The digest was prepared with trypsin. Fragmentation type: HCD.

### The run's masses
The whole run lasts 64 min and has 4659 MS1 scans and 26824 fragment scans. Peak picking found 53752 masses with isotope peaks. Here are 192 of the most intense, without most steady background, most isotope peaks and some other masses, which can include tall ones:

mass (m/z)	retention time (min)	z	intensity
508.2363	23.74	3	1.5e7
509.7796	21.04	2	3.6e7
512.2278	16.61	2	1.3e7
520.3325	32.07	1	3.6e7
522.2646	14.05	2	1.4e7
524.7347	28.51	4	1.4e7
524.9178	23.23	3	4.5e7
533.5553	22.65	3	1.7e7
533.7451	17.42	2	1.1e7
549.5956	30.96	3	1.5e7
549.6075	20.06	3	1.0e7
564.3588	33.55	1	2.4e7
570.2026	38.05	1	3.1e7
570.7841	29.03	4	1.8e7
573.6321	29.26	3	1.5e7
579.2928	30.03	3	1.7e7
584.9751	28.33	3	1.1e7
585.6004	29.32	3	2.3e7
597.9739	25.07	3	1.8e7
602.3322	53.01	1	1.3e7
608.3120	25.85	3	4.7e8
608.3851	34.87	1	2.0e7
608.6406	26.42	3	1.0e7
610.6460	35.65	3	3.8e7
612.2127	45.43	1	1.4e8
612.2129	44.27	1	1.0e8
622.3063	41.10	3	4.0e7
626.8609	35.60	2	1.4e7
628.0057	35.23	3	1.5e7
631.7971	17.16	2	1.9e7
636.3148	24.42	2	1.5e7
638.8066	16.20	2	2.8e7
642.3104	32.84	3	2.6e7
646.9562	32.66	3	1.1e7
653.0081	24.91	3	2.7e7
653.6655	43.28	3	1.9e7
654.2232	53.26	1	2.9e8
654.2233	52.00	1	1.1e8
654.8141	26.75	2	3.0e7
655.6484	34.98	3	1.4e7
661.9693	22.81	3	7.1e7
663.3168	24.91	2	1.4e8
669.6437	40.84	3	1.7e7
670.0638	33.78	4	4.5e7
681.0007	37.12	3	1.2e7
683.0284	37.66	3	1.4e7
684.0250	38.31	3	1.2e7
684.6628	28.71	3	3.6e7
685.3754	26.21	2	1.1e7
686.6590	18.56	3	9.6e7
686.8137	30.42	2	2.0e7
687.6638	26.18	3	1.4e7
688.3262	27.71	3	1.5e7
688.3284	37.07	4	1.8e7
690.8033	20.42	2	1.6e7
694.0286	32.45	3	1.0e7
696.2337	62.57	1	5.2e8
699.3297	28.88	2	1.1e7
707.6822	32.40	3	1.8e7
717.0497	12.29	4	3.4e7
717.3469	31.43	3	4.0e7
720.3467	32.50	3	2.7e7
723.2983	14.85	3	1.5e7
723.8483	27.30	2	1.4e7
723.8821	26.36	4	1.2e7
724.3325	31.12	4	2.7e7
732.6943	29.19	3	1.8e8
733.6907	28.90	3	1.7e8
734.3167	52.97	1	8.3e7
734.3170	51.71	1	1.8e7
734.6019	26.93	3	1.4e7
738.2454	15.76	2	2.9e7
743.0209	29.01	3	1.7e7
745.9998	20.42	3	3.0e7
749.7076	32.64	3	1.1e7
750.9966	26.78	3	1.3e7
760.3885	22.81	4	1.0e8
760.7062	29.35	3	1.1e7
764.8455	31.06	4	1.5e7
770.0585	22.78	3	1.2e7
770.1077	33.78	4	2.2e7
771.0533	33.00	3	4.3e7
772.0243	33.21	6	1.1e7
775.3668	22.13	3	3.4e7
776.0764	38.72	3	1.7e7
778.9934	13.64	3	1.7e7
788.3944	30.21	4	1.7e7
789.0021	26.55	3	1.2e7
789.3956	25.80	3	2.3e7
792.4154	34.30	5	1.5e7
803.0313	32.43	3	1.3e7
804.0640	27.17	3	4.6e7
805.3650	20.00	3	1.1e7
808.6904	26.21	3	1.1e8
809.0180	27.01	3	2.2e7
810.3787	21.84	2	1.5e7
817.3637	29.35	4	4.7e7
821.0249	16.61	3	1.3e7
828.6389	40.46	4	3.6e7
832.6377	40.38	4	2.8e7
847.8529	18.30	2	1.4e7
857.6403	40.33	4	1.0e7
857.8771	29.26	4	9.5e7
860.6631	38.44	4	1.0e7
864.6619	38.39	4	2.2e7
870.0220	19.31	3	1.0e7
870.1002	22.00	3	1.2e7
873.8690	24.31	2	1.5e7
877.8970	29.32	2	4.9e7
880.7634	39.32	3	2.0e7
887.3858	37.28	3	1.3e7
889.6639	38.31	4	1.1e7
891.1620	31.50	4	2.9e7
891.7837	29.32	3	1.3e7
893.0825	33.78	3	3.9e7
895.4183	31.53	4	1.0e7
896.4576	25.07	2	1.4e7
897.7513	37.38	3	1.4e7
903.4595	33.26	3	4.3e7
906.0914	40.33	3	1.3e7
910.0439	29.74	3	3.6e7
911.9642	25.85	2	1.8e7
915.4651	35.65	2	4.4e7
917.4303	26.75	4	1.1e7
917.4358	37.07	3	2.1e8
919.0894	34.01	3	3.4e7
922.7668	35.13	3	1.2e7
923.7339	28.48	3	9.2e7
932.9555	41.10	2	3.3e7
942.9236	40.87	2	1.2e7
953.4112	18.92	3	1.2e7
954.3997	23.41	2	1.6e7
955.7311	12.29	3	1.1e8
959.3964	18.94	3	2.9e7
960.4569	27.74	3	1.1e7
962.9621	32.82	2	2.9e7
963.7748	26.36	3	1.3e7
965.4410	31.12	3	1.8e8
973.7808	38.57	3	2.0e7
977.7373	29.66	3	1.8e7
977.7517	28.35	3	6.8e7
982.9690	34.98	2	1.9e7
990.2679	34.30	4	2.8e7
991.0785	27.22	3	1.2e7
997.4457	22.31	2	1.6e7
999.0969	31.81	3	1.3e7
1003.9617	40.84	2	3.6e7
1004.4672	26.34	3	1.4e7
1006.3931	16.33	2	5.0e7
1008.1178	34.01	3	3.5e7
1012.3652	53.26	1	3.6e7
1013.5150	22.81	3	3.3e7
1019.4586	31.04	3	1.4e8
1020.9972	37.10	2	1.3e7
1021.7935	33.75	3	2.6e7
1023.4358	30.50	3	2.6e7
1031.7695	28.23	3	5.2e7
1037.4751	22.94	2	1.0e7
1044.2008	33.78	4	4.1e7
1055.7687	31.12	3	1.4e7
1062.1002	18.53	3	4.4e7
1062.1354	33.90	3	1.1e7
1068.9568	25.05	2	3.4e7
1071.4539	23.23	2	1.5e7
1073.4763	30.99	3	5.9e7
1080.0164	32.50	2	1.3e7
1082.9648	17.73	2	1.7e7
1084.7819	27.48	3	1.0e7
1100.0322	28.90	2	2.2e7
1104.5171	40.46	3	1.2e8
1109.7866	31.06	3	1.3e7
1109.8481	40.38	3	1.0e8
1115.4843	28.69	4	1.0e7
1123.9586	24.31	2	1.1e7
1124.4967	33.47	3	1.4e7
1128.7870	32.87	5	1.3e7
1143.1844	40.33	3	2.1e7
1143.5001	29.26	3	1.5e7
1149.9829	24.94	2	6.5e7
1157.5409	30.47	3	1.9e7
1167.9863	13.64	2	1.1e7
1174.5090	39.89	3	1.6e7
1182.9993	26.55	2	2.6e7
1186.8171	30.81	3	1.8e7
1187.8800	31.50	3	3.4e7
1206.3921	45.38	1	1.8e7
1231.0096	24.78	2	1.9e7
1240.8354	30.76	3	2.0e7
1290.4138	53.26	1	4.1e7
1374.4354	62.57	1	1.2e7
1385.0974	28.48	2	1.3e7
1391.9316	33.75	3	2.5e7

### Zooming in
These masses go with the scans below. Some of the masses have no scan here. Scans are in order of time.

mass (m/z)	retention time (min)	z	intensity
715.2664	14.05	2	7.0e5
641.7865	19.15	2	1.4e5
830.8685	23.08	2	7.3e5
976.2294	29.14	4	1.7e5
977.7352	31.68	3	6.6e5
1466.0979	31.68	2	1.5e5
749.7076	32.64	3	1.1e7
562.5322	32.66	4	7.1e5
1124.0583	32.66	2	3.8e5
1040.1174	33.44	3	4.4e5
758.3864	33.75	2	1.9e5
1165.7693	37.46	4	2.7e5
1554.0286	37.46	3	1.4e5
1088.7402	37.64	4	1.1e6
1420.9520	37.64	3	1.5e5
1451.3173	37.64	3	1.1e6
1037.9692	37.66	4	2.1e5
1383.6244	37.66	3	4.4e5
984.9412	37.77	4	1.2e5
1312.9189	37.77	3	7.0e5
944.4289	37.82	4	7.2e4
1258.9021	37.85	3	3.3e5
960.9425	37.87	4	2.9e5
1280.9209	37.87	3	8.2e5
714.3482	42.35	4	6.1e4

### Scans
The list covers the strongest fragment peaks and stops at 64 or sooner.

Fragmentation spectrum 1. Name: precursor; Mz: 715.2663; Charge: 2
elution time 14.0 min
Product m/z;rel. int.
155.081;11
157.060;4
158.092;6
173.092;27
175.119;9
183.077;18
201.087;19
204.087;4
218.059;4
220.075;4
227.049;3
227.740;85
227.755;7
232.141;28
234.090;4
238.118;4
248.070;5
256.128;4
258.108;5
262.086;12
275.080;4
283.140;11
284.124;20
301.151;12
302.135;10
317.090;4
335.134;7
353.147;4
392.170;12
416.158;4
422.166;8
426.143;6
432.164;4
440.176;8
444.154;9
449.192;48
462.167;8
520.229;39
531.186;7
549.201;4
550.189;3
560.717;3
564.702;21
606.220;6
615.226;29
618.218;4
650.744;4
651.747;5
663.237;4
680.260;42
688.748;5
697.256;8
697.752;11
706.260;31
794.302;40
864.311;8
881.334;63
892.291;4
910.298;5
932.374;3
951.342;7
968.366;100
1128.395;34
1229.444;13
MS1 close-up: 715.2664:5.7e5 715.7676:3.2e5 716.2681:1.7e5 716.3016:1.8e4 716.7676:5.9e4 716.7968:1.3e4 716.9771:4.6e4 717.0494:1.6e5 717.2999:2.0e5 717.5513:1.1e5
Best candidate: EATC(cam)SSNC(cam)AGC(cam)GR, probability 99%
Labelled peaks:
ion	m/z
y(1)-NH3+	158.092
a(2)+	173.092
y(1)+	175.119
b(2)-H2O+	183.077
b(2)+	201.087
GC(cam) internal	218.059
C(cam)S-CO internal	220.075
y(2)+	232.141
TC(cam)-CO internal	234.090
C(cam)S internal	248.070
TC(cam) internal	262.086
NC(cam) internal	275.080
b(3)-H2O+	284.124
b(3)+	302.135
y(3)+	392.170
y(4)-NH3+	432.164
b(4)-H2O+	444.154
y(4)+	449.192
b(4)+	462.167
y(5)+	520.229
b(5)-H2O+	531.186
b(5)+	549.201
y(10)++	564.702
y(11)-H2O++	606.220
y(11)++	615.226
b(6)-H2O+	618.218
y(12)++	650.744
y(6)-NH3+	663.237
y(6)+	680.260
p-H2O++	706.260
y(7)+	794.302
y(8)-NH3+	864.311
y(8)+	881.334
b(8)-H2O+	892.291
b(8)+	910.298
y(9)-NH3+	951.342
y(9)+	968.366
y(10)+	1128.395
y(11)+	1229.444

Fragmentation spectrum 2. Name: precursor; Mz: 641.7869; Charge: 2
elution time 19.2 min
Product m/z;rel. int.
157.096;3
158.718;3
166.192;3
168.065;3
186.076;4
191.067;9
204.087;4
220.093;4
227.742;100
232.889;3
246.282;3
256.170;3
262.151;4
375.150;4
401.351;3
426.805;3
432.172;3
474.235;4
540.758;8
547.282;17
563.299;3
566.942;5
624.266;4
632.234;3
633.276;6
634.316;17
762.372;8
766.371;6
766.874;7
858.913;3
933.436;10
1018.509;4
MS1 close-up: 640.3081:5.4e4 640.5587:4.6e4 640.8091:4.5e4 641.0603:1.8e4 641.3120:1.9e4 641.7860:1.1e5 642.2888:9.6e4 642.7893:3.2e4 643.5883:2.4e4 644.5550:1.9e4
Best candidate: SDFGNQSPSTSR, probability 99%
Labelled peaks:
ion	m/z
y(2)+	262.151
y(10)++	540.758
y(5)+	547.282
b(6)-NH3+	632.234
p-NH3++	633.276
y(6)+	634.316
y(7)+	762.372
y(9)+	933.436

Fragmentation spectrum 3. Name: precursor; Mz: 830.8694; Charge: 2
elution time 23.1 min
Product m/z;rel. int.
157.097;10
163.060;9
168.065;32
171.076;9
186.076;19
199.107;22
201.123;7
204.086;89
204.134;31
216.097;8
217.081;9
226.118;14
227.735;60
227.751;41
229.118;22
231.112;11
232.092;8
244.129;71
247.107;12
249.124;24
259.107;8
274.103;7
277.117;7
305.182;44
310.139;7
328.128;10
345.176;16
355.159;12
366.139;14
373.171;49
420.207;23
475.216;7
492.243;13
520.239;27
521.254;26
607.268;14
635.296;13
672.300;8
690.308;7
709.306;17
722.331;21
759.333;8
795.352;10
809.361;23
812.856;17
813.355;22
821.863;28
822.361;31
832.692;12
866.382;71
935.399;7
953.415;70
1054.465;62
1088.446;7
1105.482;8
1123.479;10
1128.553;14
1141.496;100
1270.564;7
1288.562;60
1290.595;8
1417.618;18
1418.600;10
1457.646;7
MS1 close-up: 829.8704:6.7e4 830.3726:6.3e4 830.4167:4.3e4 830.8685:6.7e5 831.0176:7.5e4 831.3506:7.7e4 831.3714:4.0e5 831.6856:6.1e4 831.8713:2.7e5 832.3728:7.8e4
Best candidate: SGVEFSTSGSSNTDTGK, probability 99%
Labelled peaks:
ion	m/z
GV internal	157.097
VE-CO internal	201.123
y(2)+	204.134
NT internal	216.097
TD internal	217.081
b(3)-H2O+	226.118
VE internal	229.118
SGS internal	232.092
b(3)+	244.129
EF-CO internal	249.124
EF-H2O internal	259.107
DTG internal	274.103
EF internal	277.117
y(3)+	305.182
a(4)+	345.176
b(4)-H2O+	355.159
b(4)+	373.171
y(4)+	420.207
a(5)+	492.243
b(5)+	520.239
y(5)+	521.254
b(6)+	607.268
y(6)+	635.296
b(7)-H2O+	690.308
y(14)++	709.306
y(7)+	722.331
b(8)+	795.352
y(8)+	809.361
p-H2O++	821.863
p-NH3++	822.361
y(9)+	866.382
y(10)-H2O+	935.399
y(10)+	953.415
y(11)+	1054.465
y(12)-H2O+	1123.479
y(12)+	1141.496
y(13)-H2O+	1270.564
y(13)+	1288.562

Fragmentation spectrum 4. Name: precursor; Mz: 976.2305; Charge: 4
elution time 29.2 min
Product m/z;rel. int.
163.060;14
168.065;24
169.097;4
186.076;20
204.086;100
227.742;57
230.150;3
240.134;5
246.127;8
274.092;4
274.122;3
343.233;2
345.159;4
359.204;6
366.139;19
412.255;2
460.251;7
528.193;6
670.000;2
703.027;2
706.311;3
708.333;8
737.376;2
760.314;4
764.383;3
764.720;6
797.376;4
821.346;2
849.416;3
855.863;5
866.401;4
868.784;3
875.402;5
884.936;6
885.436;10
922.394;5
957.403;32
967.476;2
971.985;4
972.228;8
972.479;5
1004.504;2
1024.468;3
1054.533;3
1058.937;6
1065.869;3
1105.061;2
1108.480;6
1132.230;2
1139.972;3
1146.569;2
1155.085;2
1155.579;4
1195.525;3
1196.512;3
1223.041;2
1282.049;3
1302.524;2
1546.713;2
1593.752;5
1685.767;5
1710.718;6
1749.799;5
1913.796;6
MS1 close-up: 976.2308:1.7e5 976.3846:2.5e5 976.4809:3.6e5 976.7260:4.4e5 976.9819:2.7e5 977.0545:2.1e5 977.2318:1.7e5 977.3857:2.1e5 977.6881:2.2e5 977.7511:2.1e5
Best candidate: TKPMASVTNAHTASTQAAPAAVTTPTLSSNQGTPTS(ph)PVK, probability 90%
Labelled peaks:
ion	m/z
b(2)+	230.150
y(3)+	343.233
y(4)-H3PO4+	412.255
b(21)+++	670.000
b(22)+++	703.027
y(6)+	708.333
y(15)++	797.376
b(17)++	849.416
y(8)+	866.401
b(18)++	884.936
b(18)++ isotope	885.436
p-NH3++++	971.985
p-NH3++++ isotope	972.228
p-NH3++++ 2nd isotope	972.479
b(21)++	1004.504
b(24)-NH3++	1146.569
b(24)++	1155.085
b(24)++ isotope	1155.579
y(11)+	1195.525
y(15)+	1593.752

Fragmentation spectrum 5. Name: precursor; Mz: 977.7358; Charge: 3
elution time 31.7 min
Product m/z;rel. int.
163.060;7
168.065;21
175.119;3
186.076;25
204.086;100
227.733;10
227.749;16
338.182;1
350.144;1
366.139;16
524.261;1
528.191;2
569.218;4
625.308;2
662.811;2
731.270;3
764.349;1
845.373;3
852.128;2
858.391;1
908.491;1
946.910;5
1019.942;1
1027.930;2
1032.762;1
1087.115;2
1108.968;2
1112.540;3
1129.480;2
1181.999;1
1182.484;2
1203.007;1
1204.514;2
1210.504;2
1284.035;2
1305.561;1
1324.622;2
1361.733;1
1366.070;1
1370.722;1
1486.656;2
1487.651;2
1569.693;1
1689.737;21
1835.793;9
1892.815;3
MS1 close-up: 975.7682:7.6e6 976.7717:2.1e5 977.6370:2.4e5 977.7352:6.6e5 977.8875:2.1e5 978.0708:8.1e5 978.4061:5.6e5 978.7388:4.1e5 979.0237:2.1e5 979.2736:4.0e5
Best candidate: DSYPDGN(HexNAc4Hex3Fuc1)ITWYR, probability 90%
Labelled peaks:
ion	m/z
oxonium HexNAc-2H2O	168.065
y(1)+	175.119
oxonium HexNAc-H2O	186.076
oxonium HexNAc	204.086
y(2)+	338.182
oxonium HexHexNAc	366.139
y(3)+	524.261
oxonium Hex2HexNAc	528.191
y(4)+	625.308
b(7)-H2O+	731.270
Y1++	845.373
Y2++	946.910
Y2+Fuc++	1019.942
Y3++	1027.930
Y4++	1108.968
Y0+	1486.656
Y0+ isotope	1487.651
Y1+	1689.737
Y1+Fuc+	1835.793
Y2+	1892.815

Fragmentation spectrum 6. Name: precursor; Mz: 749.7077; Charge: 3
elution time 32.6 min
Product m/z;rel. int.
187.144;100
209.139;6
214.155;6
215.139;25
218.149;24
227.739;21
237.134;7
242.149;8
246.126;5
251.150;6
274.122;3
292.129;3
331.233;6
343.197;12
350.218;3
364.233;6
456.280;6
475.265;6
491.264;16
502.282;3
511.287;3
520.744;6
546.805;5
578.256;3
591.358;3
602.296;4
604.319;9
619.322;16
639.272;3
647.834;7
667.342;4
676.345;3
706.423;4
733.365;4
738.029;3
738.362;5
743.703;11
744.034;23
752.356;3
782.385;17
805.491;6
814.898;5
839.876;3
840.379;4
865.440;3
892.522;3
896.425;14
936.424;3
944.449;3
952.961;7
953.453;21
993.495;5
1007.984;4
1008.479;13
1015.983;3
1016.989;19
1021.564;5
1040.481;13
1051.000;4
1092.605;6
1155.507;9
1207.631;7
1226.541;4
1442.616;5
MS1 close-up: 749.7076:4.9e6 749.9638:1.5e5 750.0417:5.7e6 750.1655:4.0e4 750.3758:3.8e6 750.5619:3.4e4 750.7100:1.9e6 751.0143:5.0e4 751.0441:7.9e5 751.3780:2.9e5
Best candidate: TLQIIHVSEADSGNYQC(cam)IAK, probability 99%
Labelled peaks:
ion	m/z
a(2)+	187.144
HV-CO internal	209.139
LQ-CO internal	214.155
b(2)+	215.139
y(2)+	218.149
HV internal	237.134
LQ internal	242.149
C(cam)I-CO internal	246.126
IH internal	251.150
C(cam)I internal	274.122
YQ internal	292.129
y(3)+	331.233
b(3)+	343.197
IHV internal	350.218
IIH internal	364.233
b(4)+	456.280
y(4)+	491.264
b(9)-H2O++	502.282
b(9)++	511.287
y(9)++	520.744
b(10)++	546.805
y(10)++	578.256
y(5)-NH3+	602.296
b(11)++	604.319
y(5)+	619.322
b(12)++	647.834
b(13)-H2O++	667.342
b(13)++	676.345
b(6)+	706.423
b(14)++	733.365
p-H2O+++	743.703
p-NH3+++	744.034
y(6)+	782.385
b(7)+	805.491
b(15)++	814.898
y(15)++	839.876
y(15)++ isotope	840.379
b(8)+	892.522
y(7)+	896.425
y(8)-NH3+	936.424
y(17)-NH3++	944.449
y(17)++	952.961
y(8)+	953.453
y(18)-H2O++	1007.984
y(18)-NH3++	1008.479
y(18)++	1016.989
b(9)+	1021.564
y(9)+	1040.481
b(19)++	1051.000
b(10)+	1092.605
y(10)+	1155.507
b(11)+	1207.631
y(11)+	1226.541
y(13)+	1442.616

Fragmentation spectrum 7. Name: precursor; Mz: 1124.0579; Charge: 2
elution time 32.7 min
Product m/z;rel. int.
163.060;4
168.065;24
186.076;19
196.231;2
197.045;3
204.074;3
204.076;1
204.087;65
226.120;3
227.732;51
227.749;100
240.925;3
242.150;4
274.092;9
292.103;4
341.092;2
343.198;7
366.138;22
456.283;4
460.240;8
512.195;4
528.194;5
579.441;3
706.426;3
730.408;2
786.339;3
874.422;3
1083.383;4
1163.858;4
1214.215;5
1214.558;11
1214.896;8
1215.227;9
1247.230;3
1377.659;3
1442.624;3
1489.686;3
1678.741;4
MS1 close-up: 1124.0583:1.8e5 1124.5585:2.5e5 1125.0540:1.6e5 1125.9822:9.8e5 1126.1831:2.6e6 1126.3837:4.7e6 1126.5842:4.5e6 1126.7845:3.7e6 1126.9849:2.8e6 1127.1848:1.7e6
Same neutral mass as scan 6, in a different charge state and at about the same time. Recurring here: scan 6's b(3)+, b(4)+, b(6)+ and y(13)+.
Best candidate: TLQIIHVSEADSGNYQC(cam)IAK, probability 90%
Labelled peaks:
ion	m/z
b(3)+	343.198
b(4)+	456.283
b(6)+	706.426
y(13)+	1442.624
y(15)+	1678.741

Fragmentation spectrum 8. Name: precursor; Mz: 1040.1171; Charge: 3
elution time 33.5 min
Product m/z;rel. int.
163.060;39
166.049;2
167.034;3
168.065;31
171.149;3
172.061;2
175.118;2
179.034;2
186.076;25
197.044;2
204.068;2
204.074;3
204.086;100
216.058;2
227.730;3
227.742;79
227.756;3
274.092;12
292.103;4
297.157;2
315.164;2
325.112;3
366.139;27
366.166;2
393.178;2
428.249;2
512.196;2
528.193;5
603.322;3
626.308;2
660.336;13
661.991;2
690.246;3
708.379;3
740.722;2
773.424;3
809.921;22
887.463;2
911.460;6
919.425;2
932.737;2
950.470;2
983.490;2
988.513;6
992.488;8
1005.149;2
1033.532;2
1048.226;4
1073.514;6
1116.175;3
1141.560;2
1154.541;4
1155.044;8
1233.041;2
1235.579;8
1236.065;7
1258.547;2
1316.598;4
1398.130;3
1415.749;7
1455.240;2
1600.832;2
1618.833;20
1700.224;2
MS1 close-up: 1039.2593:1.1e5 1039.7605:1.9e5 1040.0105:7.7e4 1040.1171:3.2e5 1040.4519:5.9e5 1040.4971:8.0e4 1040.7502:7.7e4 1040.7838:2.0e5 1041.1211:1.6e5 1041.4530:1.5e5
Best candidate: LSNITNIGPLDMK with an N-glycan of about 1703 Da, composition not settled, probability 90%
Labelled peaks:
ion	m/z
oxonium HexNAc-2H2O	168.065
oxonium HexNAc-H2O	186.076
oxonium HexNAc	204.086
b(3)-H2O+	297.157
b(3)+	315.164
oxonium HexHexNAc	366.139
y(3)+	393.178
b(4)+	428.249
oxonium Hex2HexNAc	528.193
y(5)+	603.322
b(6)-NH3+	626.308
y(6)+	660.336
Y3+++	661.991
Y0++	708.379
y(7)+	773.424
Y1++	809.921
y(8)+	887.463
Y2++	911.460
y(9)+	988.513
Y3++	992.488
Y4++	1073.514
Y5++	1154.541
Y5++ isotope	1155.044
Y0+	1415.749
Y1+	1618.833

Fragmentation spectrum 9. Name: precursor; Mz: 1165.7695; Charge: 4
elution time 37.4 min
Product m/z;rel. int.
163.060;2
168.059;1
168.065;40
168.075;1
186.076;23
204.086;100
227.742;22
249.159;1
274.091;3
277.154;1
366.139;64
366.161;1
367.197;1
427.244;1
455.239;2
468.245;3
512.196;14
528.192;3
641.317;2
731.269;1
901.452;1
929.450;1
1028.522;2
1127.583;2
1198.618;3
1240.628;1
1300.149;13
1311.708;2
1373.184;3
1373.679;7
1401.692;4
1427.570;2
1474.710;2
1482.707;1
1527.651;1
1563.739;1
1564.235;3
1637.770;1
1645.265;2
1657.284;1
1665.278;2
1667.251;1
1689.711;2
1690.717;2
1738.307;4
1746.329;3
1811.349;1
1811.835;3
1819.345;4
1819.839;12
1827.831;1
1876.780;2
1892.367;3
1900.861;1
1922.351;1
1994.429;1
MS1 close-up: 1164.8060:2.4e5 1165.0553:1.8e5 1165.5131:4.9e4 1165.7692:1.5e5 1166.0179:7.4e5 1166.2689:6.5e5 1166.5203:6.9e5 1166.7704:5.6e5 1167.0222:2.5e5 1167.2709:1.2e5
Best candidate: YIITWDHVVALSNESTVTGYK plus an N-glycan near 2264 Da; its composition is open, probability 90%
Labelled peaks:
ion	m/z
oxonium HexNAc-2H2O	168.065
oxonium HexNAc-H2O	186.076
oxonium HexNAc	204.086
a(2)+	249.159
b(2)+	277.154
oxonium HexHexNAc	366.139
y(3)+	367.197
y(4)+	468.245
oxonium HexHexNAcFuc	512.196
oxonium Hex2HexNAc	528.192
a(7)+	901.452
b(7)+	929.450
b(8)+	1028.522
b(9)+	1127.583
b(10)+	1198.618
Y1++	1300.149
b(11)+	1311.708
Y1+Fuc++	1373.184
Y1+Fuc++ isotope	1373.679
Y2++	1401.692
Y2+Fuc++	1474.710
Y3++	1482.707
Y4++	1563.739
Y4++ isotope	1564.235

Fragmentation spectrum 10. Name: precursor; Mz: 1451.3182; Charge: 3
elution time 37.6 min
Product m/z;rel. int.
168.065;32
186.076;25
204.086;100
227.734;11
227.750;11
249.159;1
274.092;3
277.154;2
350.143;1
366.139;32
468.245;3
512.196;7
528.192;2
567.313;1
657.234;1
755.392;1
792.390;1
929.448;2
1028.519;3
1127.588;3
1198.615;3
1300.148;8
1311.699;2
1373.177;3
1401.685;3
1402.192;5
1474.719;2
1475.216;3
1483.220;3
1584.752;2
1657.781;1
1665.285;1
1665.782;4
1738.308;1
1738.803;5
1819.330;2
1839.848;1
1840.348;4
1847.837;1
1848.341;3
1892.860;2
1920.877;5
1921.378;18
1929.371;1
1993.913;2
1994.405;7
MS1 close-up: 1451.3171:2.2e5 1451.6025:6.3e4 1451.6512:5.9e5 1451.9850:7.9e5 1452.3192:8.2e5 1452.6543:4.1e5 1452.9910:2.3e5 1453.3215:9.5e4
Best candidate: YIITWDHVVALSNESTVTGYK carrying about 1956 Da of N-glycan of unsettled composition, probability 90%
Labelled peaks:
ion	m/z
oxonium HexNAc-2H2O	168.065
oxonium HexNAc-H2O	186.076
oxonium HexNAc	204.086
a(2)+	249.159
b(2)+	277.154
oxonium HexHexNAc	366.139
y(4)+	468.245
oxonium HexHexNAcFuc	512.196
oxonium Hex2HexNAc	528.192
y(5)+	567.313
y(7)+	755.392
b(6)+	792.390
b(7)+	929.448
b(8)+	1028.519
b(9)+	1127.588
b(10)+	1198.615
Y1++	1300.148
b(11)+	1311.699
Y1+Fuc++	1373.177
Y2++	1401.685
Y2++ isotope	1402.192
Y2+Fuc++	1474.719
Y2+Fuc++ isotope	1475.216

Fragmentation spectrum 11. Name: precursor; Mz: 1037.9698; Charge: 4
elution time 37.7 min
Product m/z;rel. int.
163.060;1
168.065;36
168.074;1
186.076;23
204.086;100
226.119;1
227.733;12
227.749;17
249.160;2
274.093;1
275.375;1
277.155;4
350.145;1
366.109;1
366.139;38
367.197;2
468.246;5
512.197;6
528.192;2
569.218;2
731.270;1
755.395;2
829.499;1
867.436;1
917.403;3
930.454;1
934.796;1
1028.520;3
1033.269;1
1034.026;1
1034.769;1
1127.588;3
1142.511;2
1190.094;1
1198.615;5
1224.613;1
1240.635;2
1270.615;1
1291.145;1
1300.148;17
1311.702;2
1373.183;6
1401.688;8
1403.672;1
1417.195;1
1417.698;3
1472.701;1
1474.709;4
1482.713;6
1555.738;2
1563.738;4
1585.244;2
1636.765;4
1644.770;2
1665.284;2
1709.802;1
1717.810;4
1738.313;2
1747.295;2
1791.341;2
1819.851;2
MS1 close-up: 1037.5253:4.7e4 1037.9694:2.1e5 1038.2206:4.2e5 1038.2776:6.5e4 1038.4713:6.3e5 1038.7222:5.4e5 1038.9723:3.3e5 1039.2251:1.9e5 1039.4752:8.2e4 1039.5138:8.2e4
Best candidate: YIITWDHVVALSNESTVTGYK, glycosylated (about 1753 Da of glycan, composition uncertain), probability 90%
Labelled peaks:
ion	m/z
oxonium HexNAc-2H2O	168.065
oxonium HexNAc-H2O	186.076
oxonium HexNAc	204.086
a(2)+	249.160
b(2)+	277.155
oxonium HexHexNAc	366.139
y(3)+	367.197
y(4)+	468.246
oxonium HexHexNAcFuc	512.197
oxonium Hex2HexNAc	528.192
y(7)+	755.395
Y2+++	934.796
b(8)+	1028.520
b(9)+	1127.588
b(10)+	1198.615
Y1++	1300.148
b(11)+	1311.702
Y1+Fuc++	1373.183
Y2++	1401.688
Y2+Fuc++	1474.709
Y3++	1482.713
Y4++	1563.738
Y5++	1644.770

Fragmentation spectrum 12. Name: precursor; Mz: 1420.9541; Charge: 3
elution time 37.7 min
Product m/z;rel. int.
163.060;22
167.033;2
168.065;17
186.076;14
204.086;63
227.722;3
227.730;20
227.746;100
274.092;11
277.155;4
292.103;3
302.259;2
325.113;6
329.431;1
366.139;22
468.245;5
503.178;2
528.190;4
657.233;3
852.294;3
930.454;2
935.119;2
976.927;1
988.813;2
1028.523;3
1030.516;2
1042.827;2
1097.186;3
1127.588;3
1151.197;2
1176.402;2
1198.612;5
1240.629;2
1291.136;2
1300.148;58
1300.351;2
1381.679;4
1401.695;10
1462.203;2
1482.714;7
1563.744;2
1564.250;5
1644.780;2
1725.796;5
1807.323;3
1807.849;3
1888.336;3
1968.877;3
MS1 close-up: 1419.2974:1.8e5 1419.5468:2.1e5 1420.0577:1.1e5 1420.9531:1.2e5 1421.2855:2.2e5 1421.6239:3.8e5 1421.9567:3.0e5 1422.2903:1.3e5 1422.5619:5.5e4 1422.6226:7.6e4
Best candidate: YIITWDHVVALSNESTVTGYK, glycosylated (about 1865 Da of glycan, composition uncertain), probability 90%
Labelled peaks:
ion	m/z
oxonium HexNAc-2H2O	168.065
oxonium HexNAc-H2O	186.076
oxonium HexNAc	204.086
b(2)+	277.155
oxonium HexHexNAc	366.139
y(4)+	468.245
oxonium Hex2HexNAc	528.190
Y3+++	988.813
b(8)+	1028.523
Y4+++	1042.827
b(9)+	1127.588
b(10)+	1198.612
Y1++	1300.148
Y2++	1401.695
Y3++	1482.714
Y4++	1563.744
Y4++ isotope	1564.250
Y5++	1644.780

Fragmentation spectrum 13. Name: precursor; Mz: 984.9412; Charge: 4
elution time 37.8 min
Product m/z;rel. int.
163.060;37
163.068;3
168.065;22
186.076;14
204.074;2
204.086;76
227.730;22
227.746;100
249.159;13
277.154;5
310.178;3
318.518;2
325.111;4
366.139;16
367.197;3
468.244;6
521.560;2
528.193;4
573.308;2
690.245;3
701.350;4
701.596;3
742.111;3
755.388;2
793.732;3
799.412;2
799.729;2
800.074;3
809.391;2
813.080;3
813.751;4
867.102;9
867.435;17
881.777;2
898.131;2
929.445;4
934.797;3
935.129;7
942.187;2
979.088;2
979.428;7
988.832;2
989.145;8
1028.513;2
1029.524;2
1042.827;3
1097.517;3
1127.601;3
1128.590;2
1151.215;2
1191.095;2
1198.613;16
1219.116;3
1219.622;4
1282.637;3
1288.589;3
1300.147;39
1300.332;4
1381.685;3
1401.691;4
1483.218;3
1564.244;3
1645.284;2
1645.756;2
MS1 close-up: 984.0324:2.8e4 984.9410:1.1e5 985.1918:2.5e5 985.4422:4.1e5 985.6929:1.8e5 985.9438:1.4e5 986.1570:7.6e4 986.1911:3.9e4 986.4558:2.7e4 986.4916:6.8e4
Best candidate: YIITWDHVVALSN(HexNAc2Hex7)ESTVTGYK, probability 90%
Labelled peaks:
ion	m/z
oxonium HexNAc-2H2O	168.065
oxonium HexNAc-H2O	186.076
oxonium HexNAc	204.086
a(2)+	249.159
b(2)+	277.154
y(2)+	310.178
oxonium HexHexNAc	366.139
y(3)+	367.197
y(4)+	468.244
oxonium Hex2HexNAc	528.193
Y2++++	701.350
Y2++++ isotope	701.596
y(7)+	755.388
Y0+++	799.412
Y1+++	867.102
Y1+++ isotope	867.435
b(7)+	929.445
Y2+++	934.797
Y2+++ isotope	935.129
Y3+++	988.832
b(8)+	1028.513
b(8)+ isotope	1029.524
Y4+++	1042.827
b(9)+	1127.601
b(10)+	1198.613
Y1++	1300.147
Y2++	1401.691

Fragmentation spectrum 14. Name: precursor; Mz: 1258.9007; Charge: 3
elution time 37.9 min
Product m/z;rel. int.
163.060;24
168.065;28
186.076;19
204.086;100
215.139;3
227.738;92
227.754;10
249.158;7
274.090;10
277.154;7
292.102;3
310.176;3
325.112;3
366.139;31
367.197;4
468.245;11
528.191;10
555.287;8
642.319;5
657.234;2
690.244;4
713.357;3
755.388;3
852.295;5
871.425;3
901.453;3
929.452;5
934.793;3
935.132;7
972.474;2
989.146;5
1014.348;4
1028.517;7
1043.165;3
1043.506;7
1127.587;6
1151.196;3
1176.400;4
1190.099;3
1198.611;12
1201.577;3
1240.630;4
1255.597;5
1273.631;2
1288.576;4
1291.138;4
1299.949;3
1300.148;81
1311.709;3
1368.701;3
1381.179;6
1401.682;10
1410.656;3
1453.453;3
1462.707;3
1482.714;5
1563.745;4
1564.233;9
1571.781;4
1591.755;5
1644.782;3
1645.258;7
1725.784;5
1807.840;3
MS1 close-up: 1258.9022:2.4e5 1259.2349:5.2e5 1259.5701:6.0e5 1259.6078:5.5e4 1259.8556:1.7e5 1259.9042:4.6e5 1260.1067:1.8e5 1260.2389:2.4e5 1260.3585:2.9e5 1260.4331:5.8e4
Best candidate: YIITWDHVVALSNESTVTGYK carrying about 1378 Da of N-glycan of unsettled composition, probability 90%
Labelled peaks:
ion	m/z
oxonium HexNAc-2H2O	168.065
oxonium HexNAc-H2O	186.076
oxonium HexNAc	204.086
IT internal	215.139
a(2)+	249.158
b(2)+	277.154
y(2)+	310.176
oxonium HexHexNAc	366.139
y(3)+	367.197
y(4)+	468.245
oxonium Hex2HexNAc	528.191
b(9)-H2O++	555.287
y(7)+	755.388
a(7)+	901.453
b(7)+	929.452
Y2+++	934.793
Y2+++ isotope	935.132
b(8)+	1028.517
b(9)+	1127.587
Y1++	1300.148
b(11)+	1311.709
y(13)+	1368.701
Y2++	1401.682
Y3++	1482.714
Y4++	1563.745

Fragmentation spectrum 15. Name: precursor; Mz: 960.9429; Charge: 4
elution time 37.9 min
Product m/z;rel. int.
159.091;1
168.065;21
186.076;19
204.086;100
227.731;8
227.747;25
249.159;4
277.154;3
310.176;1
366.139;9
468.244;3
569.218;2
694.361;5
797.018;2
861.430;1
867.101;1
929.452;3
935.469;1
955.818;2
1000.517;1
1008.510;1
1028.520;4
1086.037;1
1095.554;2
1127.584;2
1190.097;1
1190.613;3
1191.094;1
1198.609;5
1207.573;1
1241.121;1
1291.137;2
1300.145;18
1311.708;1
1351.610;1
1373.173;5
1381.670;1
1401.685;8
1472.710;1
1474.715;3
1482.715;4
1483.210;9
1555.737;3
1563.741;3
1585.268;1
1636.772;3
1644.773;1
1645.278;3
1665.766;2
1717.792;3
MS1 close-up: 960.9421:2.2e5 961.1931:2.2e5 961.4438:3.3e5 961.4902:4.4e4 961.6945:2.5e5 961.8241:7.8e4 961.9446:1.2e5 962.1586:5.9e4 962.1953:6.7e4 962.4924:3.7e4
Best candidate: YIITWDHVVALSN(HexNAc4Hex3Fuc1)ESTVTGYK, probability 90%
Labelled peaks:
ion	m/z
immonium W	159.091
oxonium HexNAc-2H2O	168.065
oxonium HexNAc-H2O	186.076
oxonium HexNAc	204.086
a(2)+	249.159
b(2)+	277.154
y(2)+	310.176
oxonium HexHexNAc	366.139
y(4)+	468.244
Y1+++	867.101
b(7)+	929.452
a(8)+	1000.517
b(8)+	1028.520
b(9)+	1127.584
Y1++	1300.145
b(11)+	1311.708
Y1+Fuc++	1373.173
Y2++	1401.685
Y2+Fuc++	1474.715
Y3++	1482.715
Y3++ isotope	1483.210
Y4++	1563.741
Y5++	1644.773
Y5++ isotope	1645.278

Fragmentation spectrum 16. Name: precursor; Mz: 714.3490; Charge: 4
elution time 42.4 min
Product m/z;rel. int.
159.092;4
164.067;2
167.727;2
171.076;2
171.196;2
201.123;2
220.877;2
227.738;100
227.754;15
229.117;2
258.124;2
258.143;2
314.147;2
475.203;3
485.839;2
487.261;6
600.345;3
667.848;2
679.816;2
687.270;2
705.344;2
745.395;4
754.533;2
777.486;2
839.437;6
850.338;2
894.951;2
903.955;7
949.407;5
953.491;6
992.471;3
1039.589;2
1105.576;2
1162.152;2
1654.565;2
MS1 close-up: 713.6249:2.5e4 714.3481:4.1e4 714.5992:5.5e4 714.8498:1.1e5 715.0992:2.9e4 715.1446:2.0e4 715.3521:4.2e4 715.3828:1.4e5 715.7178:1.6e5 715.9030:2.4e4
Best candidate: WGDAGAEYVVESTGVFTTMEKAGAHLK, probability 60%
Labelled peaks:
ion	m/z
immonium W	159.092
b(7)+	687.270
y(14)++	745.395
y(16)++	839.437
b(8)+	850.338
y(17)-H2O++	894.951
y(17)++	903.955
b(9)+	949.407
y(18)++	953.491

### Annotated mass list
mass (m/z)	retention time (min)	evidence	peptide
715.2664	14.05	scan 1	EATC(cam)SSNC(cam)AGC(cam)GR
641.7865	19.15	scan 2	SDFGNQSPSTSR
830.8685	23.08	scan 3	SGVEFSTSGSSNTDTGK
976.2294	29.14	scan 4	TKPMASVTNAHTASTQAAPAAVTTPTLSSNQGTPTS(ph)PVK
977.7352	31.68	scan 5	DSYPDGN(HexNAc4Hex3Fuc1)ITWYR
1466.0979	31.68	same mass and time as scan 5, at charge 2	DSYPDGN(HexNAc4Hex3Fuc1)ITWYR
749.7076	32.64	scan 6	TLQIIHVSEADSGNYQC(cam)IAK
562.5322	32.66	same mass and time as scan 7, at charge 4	TLQIIHVSEADSGNYQC(cam)IAK
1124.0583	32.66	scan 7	TLQIIHVSEADSGNYQC(cam)IAK
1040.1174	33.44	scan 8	LSNITNIGPLDMK plus an N-glycan near 1703 Da; its composition is open
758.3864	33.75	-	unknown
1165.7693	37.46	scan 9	YIITWDHVVALSNESTVTGYK, glycosylated (about 2264 Da of glycan, composition uncertain)
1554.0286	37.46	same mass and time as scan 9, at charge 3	YIITWDHVVALSNESTVTGYK plus an N-glycan near 2264 Da; its composition is open
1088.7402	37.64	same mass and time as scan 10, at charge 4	YIITWDHVVALSNESTVTGYK, glycosylated (about 1956 Da of glycan, composition uncertain)
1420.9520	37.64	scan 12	YIITWDHVVALSNESTVTGYK with an N-glycan of about 1865 Da, composition not settled
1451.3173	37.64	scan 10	YIITWDHVVALSNESTVTGYK carrying about 1956 Da of N-glycan of unsettled composition
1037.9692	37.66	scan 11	YIITWDHVVALSNESTVTGYK plus an N-glycan near 1753 Da; its composition is open
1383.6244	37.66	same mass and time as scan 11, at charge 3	YIITWDHVVALSNESTVTGYK plus an N-glycan near 1753 Da; its composition is open
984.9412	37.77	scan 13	YIITWDHVVALSN(HexNAc2Hex7)ESTVTGYK
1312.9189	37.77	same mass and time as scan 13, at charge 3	YIITWDHVVALSN(HexNAc2Hex7)ESTVTGYK
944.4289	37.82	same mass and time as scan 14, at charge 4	YIITWDHVVALSNESTVTGYK with an N-glycan of about 1378 Da, composition not settled
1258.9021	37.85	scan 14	YIITWDHVVALSNESTVTGYK with an N-glycan of about 1378 Da, composition not settled
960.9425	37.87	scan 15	YIITWDHVVALSN(HexNAc4Hex3Fuc1)ESTVTGYK
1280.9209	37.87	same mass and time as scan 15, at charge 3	YIITWDHVVALSN(HexNAc4Hex3Fuc1)ESTVTGYK
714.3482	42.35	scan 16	WGDAGAEYVVESTGVFTTMEKAGAHLK (uncertain)